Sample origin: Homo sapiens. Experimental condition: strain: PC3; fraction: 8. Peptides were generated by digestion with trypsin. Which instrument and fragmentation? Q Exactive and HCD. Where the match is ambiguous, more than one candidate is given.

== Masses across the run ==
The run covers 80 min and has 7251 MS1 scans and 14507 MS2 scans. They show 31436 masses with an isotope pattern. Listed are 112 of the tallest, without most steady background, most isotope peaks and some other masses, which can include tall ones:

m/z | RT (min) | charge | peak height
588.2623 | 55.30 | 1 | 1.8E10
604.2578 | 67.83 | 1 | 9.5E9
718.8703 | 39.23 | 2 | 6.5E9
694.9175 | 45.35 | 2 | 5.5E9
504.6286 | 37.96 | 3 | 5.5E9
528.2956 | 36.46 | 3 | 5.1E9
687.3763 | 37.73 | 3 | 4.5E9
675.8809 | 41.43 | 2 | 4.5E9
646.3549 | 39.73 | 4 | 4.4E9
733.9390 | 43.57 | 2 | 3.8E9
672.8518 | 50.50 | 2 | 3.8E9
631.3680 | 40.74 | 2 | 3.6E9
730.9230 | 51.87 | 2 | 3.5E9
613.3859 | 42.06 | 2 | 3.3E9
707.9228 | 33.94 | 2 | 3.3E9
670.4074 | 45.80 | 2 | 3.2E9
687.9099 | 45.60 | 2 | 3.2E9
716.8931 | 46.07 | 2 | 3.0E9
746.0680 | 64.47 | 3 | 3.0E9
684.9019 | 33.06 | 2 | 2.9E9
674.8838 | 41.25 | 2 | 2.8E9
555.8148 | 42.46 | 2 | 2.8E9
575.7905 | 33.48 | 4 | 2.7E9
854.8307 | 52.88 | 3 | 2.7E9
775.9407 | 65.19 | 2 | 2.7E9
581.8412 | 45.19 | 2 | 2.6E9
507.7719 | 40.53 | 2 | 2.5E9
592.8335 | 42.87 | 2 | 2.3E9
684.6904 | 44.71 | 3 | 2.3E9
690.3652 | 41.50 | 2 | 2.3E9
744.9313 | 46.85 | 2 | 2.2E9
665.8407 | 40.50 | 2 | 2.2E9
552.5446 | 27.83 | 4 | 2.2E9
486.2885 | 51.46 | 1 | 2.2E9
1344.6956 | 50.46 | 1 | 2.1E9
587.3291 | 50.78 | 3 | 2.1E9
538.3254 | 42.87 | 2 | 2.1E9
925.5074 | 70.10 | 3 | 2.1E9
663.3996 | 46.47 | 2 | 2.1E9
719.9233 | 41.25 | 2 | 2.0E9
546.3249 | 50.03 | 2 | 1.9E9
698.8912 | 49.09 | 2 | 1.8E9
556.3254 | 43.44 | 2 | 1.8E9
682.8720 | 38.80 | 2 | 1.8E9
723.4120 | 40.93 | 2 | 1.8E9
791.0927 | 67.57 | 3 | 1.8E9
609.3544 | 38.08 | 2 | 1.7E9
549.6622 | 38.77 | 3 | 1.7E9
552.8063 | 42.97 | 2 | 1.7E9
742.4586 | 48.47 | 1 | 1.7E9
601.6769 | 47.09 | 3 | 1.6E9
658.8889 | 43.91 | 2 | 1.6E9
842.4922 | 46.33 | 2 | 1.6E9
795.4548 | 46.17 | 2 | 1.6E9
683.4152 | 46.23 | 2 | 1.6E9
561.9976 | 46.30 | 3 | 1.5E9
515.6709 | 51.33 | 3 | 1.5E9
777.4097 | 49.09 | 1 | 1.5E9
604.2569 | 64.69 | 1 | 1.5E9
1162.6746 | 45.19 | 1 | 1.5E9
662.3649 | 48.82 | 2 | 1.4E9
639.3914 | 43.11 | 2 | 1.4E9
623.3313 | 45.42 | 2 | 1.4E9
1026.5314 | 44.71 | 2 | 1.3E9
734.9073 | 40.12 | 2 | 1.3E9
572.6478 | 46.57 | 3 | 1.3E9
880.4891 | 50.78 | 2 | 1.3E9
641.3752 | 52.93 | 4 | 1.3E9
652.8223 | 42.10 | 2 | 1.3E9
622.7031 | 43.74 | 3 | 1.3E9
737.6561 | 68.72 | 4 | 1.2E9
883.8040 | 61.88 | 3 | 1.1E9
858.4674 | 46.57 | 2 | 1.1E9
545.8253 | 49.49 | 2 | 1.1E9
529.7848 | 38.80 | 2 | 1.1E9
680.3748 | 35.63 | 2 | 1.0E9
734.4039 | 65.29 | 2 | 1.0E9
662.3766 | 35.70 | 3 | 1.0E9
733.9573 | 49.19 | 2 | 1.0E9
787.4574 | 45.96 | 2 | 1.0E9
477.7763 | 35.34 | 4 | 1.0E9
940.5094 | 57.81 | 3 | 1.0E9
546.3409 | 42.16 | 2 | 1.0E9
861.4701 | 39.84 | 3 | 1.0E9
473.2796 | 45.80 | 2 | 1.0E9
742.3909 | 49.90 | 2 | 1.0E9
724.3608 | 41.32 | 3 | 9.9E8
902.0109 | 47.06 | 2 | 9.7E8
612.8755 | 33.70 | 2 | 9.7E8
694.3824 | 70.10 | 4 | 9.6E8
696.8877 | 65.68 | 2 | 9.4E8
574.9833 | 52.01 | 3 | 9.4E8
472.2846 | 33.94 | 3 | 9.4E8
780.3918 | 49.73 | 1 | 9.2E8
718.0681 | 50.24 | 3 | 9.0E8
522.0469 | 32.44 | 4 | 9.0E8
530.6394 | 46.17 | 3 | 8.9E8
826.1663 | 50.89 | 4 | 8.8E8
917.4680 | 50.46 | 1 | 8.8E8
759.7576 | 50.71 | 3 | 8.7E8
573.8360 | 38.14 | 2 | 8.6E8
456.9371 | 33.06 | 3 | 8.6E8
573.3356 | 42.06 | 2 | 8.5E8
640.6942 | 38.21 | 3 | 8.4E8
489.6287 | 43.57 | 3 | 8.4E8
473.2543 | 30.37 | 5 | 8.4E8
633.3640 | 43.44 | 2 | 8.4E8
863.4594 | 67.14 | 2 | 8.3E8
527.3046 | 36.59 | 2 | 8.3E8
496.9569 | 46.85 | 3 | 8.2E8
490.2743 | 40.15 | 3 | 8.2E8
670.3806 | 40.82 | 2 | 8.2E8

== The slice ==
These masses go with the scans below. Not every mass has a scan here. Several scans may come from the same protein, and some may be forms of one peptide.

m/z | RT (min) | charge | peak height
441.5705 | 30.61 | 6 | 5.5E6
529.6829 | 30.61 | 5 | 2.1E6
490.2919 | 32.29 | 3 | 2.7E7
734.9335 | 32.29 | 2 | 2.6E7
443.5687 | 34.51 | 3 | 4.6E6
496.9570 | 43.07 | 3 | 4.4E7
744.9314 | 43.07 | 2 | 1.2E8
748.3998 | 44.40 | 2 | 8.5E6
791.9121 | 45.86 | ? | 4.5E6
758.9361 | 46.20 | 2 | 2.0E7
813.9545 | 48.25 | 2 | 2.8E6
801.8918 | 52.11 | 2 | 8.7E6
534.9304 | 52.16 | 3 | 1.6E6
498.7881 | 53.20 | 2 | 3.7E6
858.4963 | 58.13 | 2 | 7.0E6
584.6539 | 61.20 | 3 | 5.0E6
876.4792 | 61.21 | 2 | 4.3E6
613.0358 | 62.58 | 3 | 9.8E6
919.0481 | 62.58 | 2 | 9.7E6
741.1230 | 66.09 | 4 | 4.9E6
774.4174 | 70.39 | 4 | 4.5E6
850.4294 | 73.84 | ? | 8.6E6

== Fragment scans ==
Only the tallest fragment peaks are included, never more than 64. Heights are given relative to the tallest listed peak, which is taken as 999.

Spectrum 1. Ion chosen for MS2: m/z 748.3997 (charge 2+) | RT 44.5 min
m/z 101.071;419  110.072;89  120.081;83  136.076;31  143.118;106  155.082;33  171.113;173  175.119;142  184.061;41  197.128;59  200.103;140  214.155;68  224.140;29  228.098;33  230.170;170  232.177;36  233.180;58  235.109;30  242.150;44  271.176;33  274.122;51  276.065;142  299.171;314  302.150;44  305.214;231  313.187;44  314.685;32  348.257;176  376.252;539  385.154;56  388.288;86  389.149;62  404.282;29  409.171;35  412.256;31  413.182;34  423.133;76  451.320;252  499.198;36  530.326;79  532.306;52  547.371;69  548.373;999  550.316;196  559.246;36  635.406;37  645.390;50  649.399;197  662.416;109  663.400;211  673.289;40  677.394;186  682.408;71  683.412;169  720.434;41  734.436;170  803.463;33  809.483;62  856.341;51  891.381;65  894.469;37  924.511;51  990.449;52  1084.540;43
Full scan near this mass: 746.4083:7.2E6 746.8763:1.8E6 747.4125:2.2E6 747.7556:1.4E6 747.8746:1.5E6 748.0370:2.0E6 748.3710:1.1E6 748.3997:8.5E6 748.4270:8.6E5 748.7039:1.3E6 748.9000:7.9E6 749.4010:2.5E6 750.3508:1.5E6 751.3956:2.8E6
Rank 1: VAQLC(+57.02)DFNPK(+304.21)
Posterior probability: 99%
Also possible: none found
Fragment ions:
101.071	immonium Q
120.081	immonium F
143.118	a2
171.113	b2
271.176	a3
299.171	b3
305.214	tag ion
313.187	int(AQL)
389.149	int(LC(+57.02)D)
412.256	b4
423.133	int(C(+57.02)DF)
451.320	y1
548.373	y2
645.390	y3-NH3
662.416	y3
809.483	y4
924.511	y5
1084.540	y6

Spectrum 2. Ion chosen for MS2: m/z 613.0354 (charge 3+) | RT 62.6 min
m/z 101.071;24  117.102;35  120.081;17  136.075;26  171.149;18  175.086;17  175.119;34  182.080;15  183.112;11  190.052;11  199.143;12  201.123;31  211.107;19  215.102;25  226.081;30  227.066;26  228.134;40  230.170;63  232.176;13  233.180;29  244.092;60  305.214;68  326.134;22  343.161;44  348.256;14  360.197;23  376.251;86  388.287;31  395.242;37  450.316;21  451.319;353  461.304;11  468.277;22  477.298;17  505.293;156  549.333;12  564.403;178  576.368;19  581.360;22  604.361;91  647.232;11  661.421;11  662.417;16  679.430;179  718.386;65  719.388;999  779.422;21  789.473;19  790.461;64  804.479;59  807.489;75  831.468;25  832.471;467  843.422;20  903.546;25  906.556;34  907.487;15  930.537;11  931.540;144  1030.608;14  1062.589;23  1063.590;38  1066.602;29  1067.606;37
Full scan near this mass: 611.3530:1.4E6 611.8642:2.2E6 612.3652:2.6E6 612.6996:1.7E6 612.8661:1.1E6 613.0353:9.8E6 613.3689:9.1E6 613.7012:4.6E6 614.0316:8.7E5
Rank 1: (+304.21)-AEVDLVVQDLK(+304.21)
Posterior probability: 99%
Also possible: none found
Fragment ions:
101.071	immonium Q
171.149	int(VV-CO)
199.143	int(VV)
215.102	int(VD)
228.134	int(VQ)
244.092	int(QD)
305.214	tag ion
343.161	int(VQD)
348.256	a1
376.251	b1
395.242	y4-H2O(2+)
451.319	y1
477.298	a2
505.293	b2
564.403	y2
576.368	a3
604.361	b3
661.421	y3-H2O
679.430	y3
719.388	b4
789.473	y4-H2O
790.461	y4-NH3
804.479	a5
807.489	y4
832.471	b5
903.546	a6
906.556	y5
931.540	b6
1030.608	b7

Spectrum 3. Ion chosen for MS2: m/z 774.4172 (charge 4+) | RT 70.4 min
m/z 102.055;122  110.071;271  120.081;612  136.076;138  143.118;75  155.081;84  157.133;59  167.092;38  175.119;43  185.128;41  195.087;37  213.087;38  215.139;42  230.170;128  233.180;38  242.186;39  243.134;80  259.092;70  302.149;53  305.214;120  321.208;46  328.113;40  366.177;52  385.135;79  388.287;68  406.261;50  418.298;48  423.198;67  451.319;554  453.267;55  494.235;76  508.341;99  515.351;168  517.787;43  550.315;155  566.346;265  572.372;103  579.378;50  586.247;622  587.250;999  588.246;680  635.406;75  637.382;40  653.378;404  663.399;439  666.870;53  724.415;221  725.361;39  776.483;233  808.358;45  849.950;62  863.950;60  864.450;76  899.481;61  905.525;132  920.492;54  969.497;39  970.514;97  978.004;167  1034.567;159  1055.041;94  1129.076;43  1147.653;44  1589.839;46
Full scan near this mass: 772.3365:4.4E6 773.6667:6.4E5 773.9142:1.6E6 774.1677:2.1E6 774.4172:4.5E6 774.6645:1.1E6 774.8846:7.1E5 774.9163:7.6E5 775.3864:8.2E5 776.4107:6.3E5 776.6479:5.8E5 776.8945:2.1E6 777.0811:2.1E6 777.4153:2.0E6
Rank 1: (+304.21)-TSGLLEELNAEAGHLDPGFLASDK(+304.21) isolated at M+2
Posterior probability: 99%
Also possible: none found
Fragment ions:
102.055	immonium E
110.071	immonium H
120.081	immonium F
155.081	int(PG)
157.133	int(LA-CO)
167.092	int(GH-CO)
185.128	int(LA)
195.087	int(GH)
213.087	int(DP)
215.139	int(LE-CO)
243.134	int(LE)
259.092	int(EE)
302.149	int(PGF)
305.214	tag ion
366.177	int(HLD)
406.261	b1
423.198	int(GHLD)
451.319	y1
550.315	b3
566.346	y2
635.406	a4
653.378	y3
663.399	b4
724.415	y4
776.483	b5
863.950	b14(2+)
864.450	b14(2+) iso1
905.525	b6
920.492	b15(2+)
969.497	b16-NH3(2+)
978.004	b16(2+)
1034.567	b7
1055.041	b18(2+)
1147.653	b8
1589.839	b13

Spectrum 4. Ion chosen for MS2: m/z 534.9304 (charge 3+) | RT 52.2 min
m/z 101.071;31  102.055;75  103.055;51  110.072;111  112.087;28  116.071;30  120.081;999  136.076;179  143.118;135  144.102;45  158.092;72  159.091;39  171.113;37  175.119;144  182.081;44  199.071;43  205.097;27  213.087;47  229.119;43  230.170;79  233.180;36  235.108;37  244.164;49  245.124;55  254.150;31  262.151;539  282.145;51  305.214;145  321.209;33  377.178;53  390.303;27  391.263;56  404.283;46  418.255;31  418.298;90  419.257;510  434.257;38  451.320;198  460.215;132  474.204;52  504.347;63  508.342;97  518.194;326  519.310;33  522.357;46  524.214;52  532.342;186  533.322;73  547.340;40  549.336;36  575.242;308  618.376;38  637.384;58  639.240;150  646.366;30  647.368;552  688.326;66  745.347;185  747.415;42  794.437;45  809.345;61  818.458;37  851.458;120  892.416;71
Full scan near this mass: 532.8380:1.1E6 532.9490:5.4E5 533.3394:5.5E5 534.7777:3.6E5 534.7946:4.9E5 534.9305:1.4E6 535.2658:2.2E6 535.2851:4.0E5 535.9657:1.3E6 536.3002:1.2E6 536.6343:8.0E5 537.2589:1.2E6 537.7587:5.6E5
Rank 1: (+304.21)-NLDFGIDM(+15.99)DSR
Posterior probability: 99%
Also possible: none found
Fragment ions:
112.087	immonium R-NH3
120.081	immonium F
143.118	int(GI-CO)
158.092	y1-NH3
171.113	int(GI)
175.119	y1
205.097	int(FG)
229.119	int(LD)
245.124	y2-NH3
262.151	y2
305.214	tag ion
377.178	y3
391.263	a1
419.257	b1
460.215	y4-CH4SO
504.347	a2
524.214	y4
532.342	b2
575.242	y5-CH4SO
639.240	y5
647.368	b3
688.326	y6-CH4SO
745.347	y7-CH4SO
794.437	b4
809.345	y7
851.458	b5
892.416	y8-CH4SO

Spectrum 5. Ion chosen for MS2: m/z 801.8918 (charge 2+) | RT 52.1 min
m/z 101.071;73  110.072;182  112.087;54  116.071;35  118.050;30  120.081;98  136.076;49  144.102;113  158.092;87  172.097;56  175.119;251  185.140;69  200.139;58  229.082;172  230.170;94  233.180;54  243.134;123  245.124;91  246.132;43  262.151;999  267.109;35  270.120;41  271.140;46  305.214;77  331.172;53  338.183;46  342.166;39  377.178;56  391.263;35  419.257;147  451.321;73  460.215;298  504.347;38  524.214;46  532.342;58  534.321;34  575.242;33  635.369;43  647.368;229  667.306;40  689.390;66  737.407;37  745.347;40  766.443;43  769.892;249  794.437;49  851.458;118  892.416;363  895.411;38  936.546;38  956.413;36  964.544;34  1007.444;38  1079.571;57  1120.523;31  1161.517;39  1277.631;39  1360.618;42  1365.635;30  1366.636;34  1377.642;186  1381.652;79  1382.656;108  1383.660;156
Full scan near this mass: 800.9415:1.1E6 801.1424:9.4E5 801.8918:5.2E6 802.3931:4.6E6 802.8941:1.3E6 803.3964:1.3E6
Same neutral mass as scan 4, in a different charge state and at about the same time. Recurring here: scan 4's b2, b3, b4, b5, y1, y2, y3 and y4.
Rank 1: (+304.21)-NLDFGIDM(+15.99)DSR
Posterior probability: 99%
Also possible: none found
Fragment ions:
112.087	immonium R-NH3
120.081	immonium F
158.092	y1-NH3
175.119	y1
245.124	y2-NH3
262.151	y2
305.214	tag ion
377.178	y3
391.263	a1
419.257	b1
460.215	y4-CH4SO
504.347	a2
524.214	y4
532.342	b2
575.242	y5-CH4SO
647.368	b3
745.347	y7-CH4SO
766.443	a4
769.892	p-CH4SO(2+)
794.437	b4
851.458	b5
892.416	y8-CH4SO
936.546	a6
956.413	y8
964.544	b6
1007.444	y9-CH4SO
1079.571	b7
1120.523	y10-CH4SO
1277.631	b9-CH4SO

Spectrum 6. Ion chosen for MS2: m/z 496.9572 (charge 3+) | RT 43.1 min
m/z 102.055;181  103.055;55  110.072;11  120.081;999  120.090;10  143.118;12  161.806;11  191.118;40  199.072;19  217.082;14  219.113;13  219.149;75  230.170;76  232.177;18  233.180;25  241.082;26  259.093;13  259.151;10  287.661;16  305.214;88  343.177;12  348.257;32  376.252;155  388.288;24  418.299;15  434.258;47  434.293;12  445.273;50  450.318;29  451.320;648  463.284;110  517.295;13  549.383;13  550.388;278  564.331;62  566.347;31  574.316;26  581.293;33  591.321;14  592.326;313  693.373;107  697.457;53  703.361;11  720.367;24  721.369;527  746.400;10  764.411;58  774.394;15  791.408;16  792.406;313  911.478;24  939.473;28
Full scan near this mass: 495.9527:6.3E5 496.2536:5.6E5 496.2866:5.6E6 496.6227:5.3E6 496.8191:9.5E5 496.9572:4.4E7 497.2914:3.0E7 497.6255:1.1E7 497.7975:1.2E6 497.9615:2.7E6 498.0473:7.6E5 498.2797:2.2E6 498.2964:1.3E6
Rank 1: (+304.21)-ASEEAFVK(+304.21)
Posterior probability: 99%
Also possible: none found
Fragment ions:
102.055	immonium E
120.081	immonium F
191.118	int(AF-CO)
199.072	int(SE-H2O)
217.082	int(SE)
219.113	int(AF)
241.082	int(EE-H2O)
259.093	int(EE)
305.214	tag ion
348.257	a1
376.252	b1
434.293	y1-NH3
445.273	b2-H2O
451.320	y1
463.284	b2
550.388	y2
564.331	a3
574.316	b3-H2O
592.326	b3
693.373	a4
697.457	y3
703.361	b4-H2O
721.369	b4
764.411	a5
774.394	b5-H2O
792.406	b5
911.478	a6
939.473	b6

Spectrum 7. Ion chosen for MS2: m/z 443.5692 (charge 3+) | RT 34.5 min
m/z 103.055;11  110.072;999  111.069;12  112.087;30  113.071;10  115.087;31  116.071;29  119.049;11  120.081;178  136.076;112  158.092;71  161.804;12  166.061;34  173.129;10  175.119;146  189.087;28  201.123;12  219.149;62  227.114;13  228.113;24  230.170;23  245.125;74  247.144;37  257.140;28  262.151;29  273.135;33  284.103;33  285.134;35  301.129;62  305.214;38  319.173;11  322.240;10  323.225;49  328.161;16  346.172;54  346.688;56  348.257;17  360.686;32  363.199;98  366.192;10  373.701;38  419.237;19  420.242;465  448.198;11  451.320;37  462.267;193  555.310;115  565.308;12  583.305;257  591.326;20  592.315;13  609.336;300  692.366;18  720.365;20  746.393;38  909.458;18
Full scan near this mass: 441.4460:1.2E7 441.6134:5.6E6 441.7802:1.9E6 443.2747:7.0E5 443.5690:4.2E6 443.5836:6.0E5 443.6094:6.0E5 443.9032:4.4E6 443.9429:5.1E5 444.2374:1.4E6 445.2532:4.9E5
Rank 1: (+304.21)-DYHFVTSR
Posterior probability: 99%
Also possible: none found
Fragment ions:
110.072	immonium H
112.087	immonium R-NH3
120.081	immonium F
136.076	immonium Y
158.092	y1-NH3
173.129	int(VT-CO)
175.119	y1
189.087	int(TS)
201.123	int(VT)
219.149	int(FV-CO)
245.125	y2-NH3
247.144	int(FV)
257.140	int(HF-CO)
262.151	y2
273.135	int(YH-CO)
285.134	int(HF)
301.129	int(YH)
305.214	tag ion
346.172	y3-NH3
360.686	b3(2+)
363.199	y3
373.701	y6(2+)
420.242	b1
448.198	int(YHF)
462.267	y4
555.310	a2
583.305	b2
591.326	y5-H2O
592.315	y5-NH3
609.336	y5
692.366	a3
720.365	b3
746.393	y6
909.458	y7

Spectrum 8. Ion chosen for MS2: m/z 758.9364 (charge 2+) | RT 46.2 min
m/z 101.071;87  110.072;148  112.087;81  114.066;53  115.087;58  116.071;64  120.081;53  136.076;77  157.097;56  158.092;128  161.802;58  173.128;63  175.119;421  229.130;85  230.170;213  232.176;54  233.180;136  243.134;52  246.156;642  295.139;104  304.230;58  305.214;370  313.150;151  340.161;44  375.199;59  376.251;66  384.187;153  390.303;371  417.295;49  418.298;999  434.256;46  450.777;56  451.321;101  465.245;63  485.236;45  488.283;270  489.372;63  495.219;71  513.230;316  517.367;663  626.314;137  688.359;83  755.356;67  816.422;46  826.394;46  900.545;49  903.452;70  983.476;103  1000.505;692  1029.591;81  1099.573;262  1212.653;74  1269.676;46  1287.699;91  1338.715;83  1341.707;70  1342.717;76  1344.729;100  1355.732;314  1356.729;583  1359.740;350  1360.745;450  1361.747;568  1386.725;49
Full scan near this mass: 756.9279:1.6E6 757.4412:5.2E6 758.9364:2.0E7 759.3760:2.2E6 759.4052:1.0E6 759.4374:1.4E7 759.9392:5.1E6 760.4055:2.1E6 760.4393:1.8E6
Rank 1: (+304.21)-LVPSQAEIEAR
Posterior probability: 99%
Also possible: none found
Fragment ions:
101.071	immonium Q
112.087	immonium R-NH3
158.092	y1-NH3
175.119	y1
229.130	y2-NH3
243.134	int(EI)
246.156	y2
295.139	int(PSQ-H2O)
305.214	tag ion
313.150	int(PSQ)
375.199	y3
384.187	int(PSQA)
390.303	a1
418.298	b1
488.283	y4
489.372	a2
513.230	int(PSQAE)
517.367	b2
626.314	int(PSQAEI)
688.359	y6
816.422	y7
900.545	b6
903.452	y8
983.476	y9-NH3
1000.505	y9
1029.591	b7
1099.573	y10

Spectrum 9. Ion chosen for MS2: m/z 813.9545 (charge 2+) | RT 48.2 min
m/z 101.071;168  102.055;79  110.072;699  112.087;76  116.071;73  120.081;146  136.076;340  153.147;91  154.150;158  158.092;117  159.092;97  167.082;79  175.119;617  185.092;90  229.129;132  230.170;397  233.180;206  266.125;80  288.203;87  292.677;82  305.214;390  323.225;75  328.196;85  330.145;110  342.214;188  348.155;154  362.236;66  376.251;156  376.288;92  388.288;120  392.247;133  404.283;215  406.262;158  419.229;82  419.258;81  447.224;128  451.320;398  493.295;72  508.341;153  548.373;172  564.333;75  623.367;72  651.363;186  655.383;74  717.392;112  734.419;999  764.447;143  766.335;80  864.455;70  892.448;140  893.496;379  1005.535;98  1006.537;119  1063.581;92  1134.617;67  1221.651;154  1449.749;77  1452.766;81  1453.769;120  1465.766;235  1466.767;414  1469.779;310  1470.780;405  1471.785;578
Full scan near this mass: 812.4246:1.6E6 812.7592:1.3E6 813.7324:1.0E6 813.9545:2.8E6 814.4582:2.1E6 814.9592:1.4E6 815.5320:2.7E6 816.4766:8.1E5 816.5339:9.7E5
Rank 1: (+304.21)-TSASLEPSYVLR
Posterior probability: 99%
Also possible: none found
Fragment ions:
102.055	immonium E
112.087	immonium R-NH3
136.076	immonium Y
158.092	y1-NH3
175.119	y1
288.203	y2
305.214	tag ion
330.145	int(PSY-H2O)
348.155	int(PSY)
406.262	b1
447.224	int(PSYV)
493.295	b2
564.333	b3
623.367	a4
651.363	b4
717.392	y6-NH3
734.419	y6
764.447	b5
893.496	b6
1063.581	y9
1134.617	y10
1221.651	y11

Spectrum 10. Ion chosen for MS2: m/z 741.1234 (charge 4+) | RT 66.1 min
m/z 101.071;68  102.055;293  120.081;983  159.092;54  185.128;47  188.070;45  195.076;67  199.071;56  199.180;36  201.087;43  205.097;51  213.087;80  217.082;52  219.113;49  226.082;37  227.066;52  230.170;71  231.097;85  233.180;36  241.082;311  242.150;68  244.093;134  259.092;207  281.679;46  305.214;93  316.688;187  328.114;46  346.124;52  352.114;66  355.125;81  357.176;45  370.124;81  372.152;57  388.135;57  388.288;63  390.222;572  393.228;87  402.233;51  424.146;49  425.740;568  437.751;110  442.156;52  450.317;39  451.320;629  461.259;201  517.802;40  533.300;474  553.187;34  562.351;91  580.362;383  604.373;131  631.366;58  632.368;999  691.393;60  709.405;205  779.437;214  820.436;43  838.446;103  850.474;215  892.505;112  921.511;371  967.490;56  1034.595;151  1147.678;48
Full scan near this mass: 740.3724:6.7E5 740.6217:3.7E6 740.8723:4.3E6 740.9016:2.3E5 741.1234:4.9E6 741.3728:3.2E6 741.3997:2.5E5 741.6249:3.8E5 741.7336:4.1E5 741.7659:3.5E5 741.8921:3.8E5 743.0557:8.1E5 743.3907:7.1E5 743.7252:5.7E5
Rank 1: (+304.21)-GGNVFAALIQDQSEEEEEEEK(+304.21) isolated at M+2
Posterior probability: 99%
Also possible: none found
Fragment ions:
101.071	immonium Q
102.055	immonium E
120.081	immonium F
185.128	int(AL)
199.071	int(SE-H2O)
217.082	int(SE)
219.113	int(FA)
231.097	int(EE-CO)
241.082	int(EE-H2O)
242.150	int(IQ)
244.093	int(QD)
259.092	int(EE)
281.679	y2-H2O(2+)
305.214	tag ion
328.114	int(SEE-H2O)
346.124	int(SEE)
357.176	int(IQD)
370.124	int(EEE-H2O)
372.152	int(QDQ)
388.135	int(EEE)
451.320	y1
533.300	b3
562.351	y2-H2O
580.362	y2
604.373	a4
632.368	b4
691.393	y3-H2O
709.405	y3
779.437	b5
820.436	y4-H2O
838.446	y4
850.474	b6
921.511	b7
967.490	y5
1034.595	b8
1147.678	b9

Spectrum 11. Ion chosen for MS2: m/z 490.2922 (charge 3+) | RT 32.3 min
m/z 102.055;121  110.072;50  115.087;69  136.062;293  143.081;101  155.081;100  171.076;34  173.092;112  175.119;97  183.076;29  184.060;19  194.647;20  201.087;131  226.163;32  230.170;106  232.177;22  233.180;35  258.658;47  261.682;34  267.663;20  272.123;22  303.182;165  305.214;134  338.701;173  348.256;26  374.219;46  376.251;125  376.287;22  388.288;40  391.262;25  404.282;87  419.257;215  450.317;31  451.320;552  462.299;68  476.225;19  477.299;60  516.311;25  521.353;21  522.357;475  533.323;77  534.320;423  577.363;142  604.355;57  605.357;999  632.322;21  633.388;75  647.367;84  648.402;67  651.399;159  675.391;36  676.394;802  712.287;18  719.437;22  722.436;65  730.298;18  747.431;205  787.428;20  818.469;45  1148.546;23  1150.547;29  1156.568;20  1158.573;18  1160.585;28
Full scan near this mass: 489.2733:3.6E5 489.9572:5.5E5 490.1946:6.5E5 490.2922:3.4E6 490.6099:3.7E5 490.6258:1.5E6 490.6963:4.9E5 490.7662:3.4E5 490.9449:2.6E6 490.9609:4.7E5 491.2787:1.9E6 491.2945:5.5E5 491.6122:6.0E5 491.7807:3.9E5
Rank 1: (+304.21)-ATGAAAAEAK(+304.21)
Posterior probability: 99%
Also possible: none found
Fragment ions:
102.055	immonium E
115.087	int(AA-CO)
143.081	int(AA)
173.092	int(AE-CO)
183.076	int(AE-H2O)
201.087	int(AE)
226.163	y1(2+)
261.682	y2(2+)
272.123	int(AAE)
305.214	tag ion
348.256	a1
376.251	b1
451.320	y1
477.299	b2
516.311	b3-H2O
522.357	y2
534.320	b3
577.363	a4
605.357	b4
633.388	y3-H2O
648.402	a5
651.399	y3
676.394	b5
719.437	a6
722.436	y4
747.431	b6
818.469	b7

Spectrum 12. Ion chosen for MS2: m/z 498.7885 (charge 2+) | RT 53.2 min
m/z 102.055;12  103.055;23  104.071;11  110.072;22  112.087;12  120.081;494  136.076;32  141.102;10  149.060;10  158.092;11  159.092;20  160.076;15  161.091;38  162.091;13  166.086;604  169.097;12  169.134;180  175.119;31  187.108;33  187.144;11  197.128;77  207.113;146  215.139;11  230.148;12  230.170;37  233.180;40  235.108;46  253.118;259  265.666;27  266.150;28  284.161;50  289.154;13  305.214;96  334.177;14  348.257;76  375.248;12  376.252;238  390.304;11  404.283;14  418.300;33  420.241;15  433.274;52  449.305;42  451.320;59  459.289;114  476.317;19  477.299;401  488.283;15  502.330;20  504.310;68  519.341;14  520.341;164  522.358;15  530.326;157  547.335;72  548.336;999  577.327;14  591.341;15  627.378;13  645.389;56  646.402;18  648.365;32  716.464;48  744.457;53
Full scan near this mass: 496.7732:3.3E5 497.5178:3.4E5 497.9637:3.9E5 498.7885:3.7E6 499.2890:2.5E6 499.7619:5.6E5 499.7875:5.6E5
Rank 1: (+304.21)-ATAPVSF
Posterior probability: 99%
Also possible: none found
Fragment ions:
120.081	immonium F
141.102	int(AP-CO)
166.086	y1
169.097	int(AP)
169.134	int(PV-CO)
187.108	int(VS)
197.128	int(PV)
235.108	y2-H2O
253.118	y2
266.150	int(PVS-H2O)
284.161	int(PVS)
305.214	tag ion
334.177	y3-H2O
348.257	a1
376.252	b1
449.305	a2
459.289	b2-H2O
477.299	b2
520.341	a3
530.326	b3-H2O
548.336	b3
627.378	b4-H2O
645.389	b4
716.464	a5
744.457	b5

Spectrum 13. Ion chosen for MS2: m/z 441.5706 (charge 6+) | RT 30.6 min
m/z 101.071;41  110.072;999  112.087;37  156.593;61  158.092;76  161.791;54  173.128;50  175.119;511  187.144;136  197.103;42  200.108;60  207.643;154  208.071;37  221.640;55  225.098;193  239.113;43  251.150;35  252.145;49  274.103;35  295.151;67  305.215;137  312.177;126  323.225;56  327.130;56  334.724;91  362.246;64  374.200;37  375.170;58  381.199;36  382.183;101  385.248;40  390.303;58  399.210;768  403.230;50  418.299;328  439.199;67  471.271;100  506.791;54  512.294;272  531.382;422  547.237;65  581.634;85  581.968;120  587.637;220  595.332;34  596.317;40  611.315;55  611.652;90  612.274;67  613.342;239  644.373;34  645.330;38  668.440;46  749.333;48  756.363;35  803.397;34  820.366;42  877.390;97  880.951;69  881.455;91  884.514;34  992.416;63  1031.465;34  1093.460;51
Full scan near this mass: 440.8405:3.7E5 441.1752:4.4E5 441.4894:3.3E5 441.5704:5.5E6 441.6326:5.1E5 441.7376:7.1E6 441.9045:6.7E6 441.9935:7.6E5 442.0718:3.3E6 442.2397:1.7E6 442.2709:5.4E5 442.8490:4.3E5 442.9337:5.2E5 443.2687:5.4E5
Rank 1: (+304.21)-LLHTDGAHERPGGDATVTISHR
Posterior probability: 99%
Also possible: none found
Fragment ions:
110.072	immonium H
112.087	immonium R-NH3
156.593	y2(2+)
158.092	y1-NH3
175.119	y1
197.103	int(SH-CO)
200.108	y3(2+)
225.098	int(SH)
239.113	int(HT)
251.150	int(LH)
274.103	int(TDG)
295.151	y2-NH3
305.215	tag ion
312.177	y2
327.130	int(PGGD)
334.724	b3(2+)
381.199	y3-H2O
382.183	y3-NH3
385.248	b4(2+)
390.303	a1
399.210	y3
418.299	b1
471.271	b6(2+)
506.791	b7(2+)
512.294	y4
531.382	b2
587.637	b14(3+)
595.332	y5-H2O
596.317	y5-NH3
611.315	b15(3+)
611.652	b15(3+) iso1
613.342	y5
668.440	b3
880.951	b14(2+)
881.455	b14(2+) iso1
884.514	b5

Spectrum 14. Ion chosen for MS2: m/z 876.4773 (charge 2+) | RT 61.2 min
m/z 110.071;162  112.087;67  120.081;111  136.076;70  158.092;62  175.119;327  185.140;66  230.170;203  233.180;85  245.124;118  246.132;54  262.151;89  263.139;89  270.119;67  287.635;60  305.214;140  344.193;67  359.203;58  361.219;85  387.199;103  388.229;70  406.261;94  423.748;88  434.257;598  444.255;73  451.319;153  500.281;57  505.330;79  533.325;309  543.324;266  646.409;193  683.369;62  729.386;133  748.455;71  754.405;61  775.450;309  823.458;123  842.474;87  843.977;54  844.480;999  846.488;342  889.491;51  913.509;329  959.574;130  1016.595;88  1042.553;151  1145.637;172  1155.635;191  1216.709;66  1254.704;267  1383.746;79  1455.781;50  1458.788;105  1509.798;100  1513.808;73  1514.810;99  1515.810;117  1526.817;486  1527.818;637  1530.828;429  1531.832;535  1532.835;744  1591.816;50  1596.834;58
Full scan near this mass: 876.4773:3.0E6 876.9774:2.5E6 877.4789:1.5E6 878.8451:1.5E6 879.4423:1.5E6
Rank 1: (+304.21)-EVLEALGEVM(+15.99)VSR
Posterior probability: 99%
Also possible: none found
Fragment ions:
112.087	immonium R-NH3
158.092	y1-NH3
175.119	y1
245.124	y2-NH3
262.151	y2
305.214	tag ion
344.193	y3-NH3
361.219	y3
406.261	a1
434.257	b1
444.255	y4-CH4SO
505.330	a2
533.325	b2
543.324	y5-CH4SO
646.409	b3
729.386	y7-CH4SO
775.450	b4
842.474	y8-CH4SO
844.480	p-CH4SO(2+)
846.488	b5
913.509	y9-CH4SO
959.574	b6
1016.595	b7
1042.553	y10-CH4SO
1145.637	b8
1155.635	y11-CH4SO
1254.704	y12-CH4SO

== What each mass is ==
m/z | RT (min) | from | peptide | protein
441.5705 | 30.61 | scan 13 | (+304.21)-LLHTDGAHERPGGDATVTISHR | MTHFD2
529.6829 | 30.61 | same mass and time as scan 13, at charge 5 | (+304.21)-LLHTDGAHERPGGDATVTISHR | MTHFD2
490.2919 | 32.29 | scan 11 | (+304.21)-ATGAAAAEAK(+304.21) | ABCF1
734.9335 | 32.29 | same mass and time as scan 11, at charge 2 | (+304.21)-ATGAAAAEAK(+304.21) | ABCF1
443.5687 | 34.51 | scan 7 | (+304.21)-DYHFVTSR | DLG1
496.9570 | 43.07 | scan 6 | (+304.21)-ASEEAFVK(+304.21) | CLTB
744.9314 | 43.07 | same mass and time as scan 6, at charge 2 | (+304.21)-ASEEAFVK(+304.21) | CLTB
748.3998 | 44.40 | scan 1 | VAQLC(+57.02)DFNPK(+304.21) | CLTB
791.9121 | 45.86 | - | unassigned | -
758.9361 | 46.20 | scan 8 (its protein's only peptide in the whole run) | (+304.21)-LVPSQAEIEAR | ZFYVE19 (rests on one peptide)
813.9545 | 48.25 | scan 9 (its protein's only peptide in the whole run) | (+304.21)-TSASLEPSYVLR | NFS1 (rests on one peptide)
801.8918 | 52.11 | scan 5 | (+304.21)-NLDFGIDM(+15.99)DSR | ABCF1
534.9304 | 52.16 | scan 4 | (+304.21)-NLDFGIDM(+15.99)DSR | ABCF1
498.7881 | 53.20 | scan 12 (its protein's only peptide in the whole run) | (+304.21)-ATAPVSF | BROX (rests on one peptide)
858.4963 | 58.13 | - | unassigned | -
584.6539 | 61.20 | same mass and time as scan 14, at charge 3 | (+304.21)-EVLEALGEVM(+15.99)VSR | ABCF1
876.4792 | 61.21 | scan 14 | (+304.21)-EVLEALGEVM(+15.99)VSR | ABCF1
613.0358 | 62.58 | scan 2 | (+304.21)-AEVDLVVQDLK(+304.21) | SCLY
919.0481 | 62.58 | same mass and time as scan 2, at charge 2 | (+304.21)-AEVDLVVQDLK(+304.21) | SCLY
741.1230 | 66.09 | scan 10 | (+304.21)-GGNVFAALIQDQSEEEEEEEK(+304.21) isolated at M+2 | ABCF1
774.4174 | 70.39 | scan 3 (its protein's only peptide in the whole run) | (+304.21)-TSGLLEELNAEAGHLDPGFLASDK(+304.21) isolated at M+2 | ARK2N (rests on one peptide)
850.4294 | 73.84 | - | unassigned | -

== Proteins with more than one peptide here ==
- Scans 1 and 6: 2 peptides of Clathrin light chain B (CLTB, P09497). These scans cover residues 174-181 and 195-204 of its 229 residues.
- Scans 4, 5, 10, 11 and 14: 4 peptides of ATP-binding cassette sub-family F member 1 (ABCF1, Q8NE71). These scans cover residues 128-148, 421-430, 643-653 and 830-842 of its 845 residues.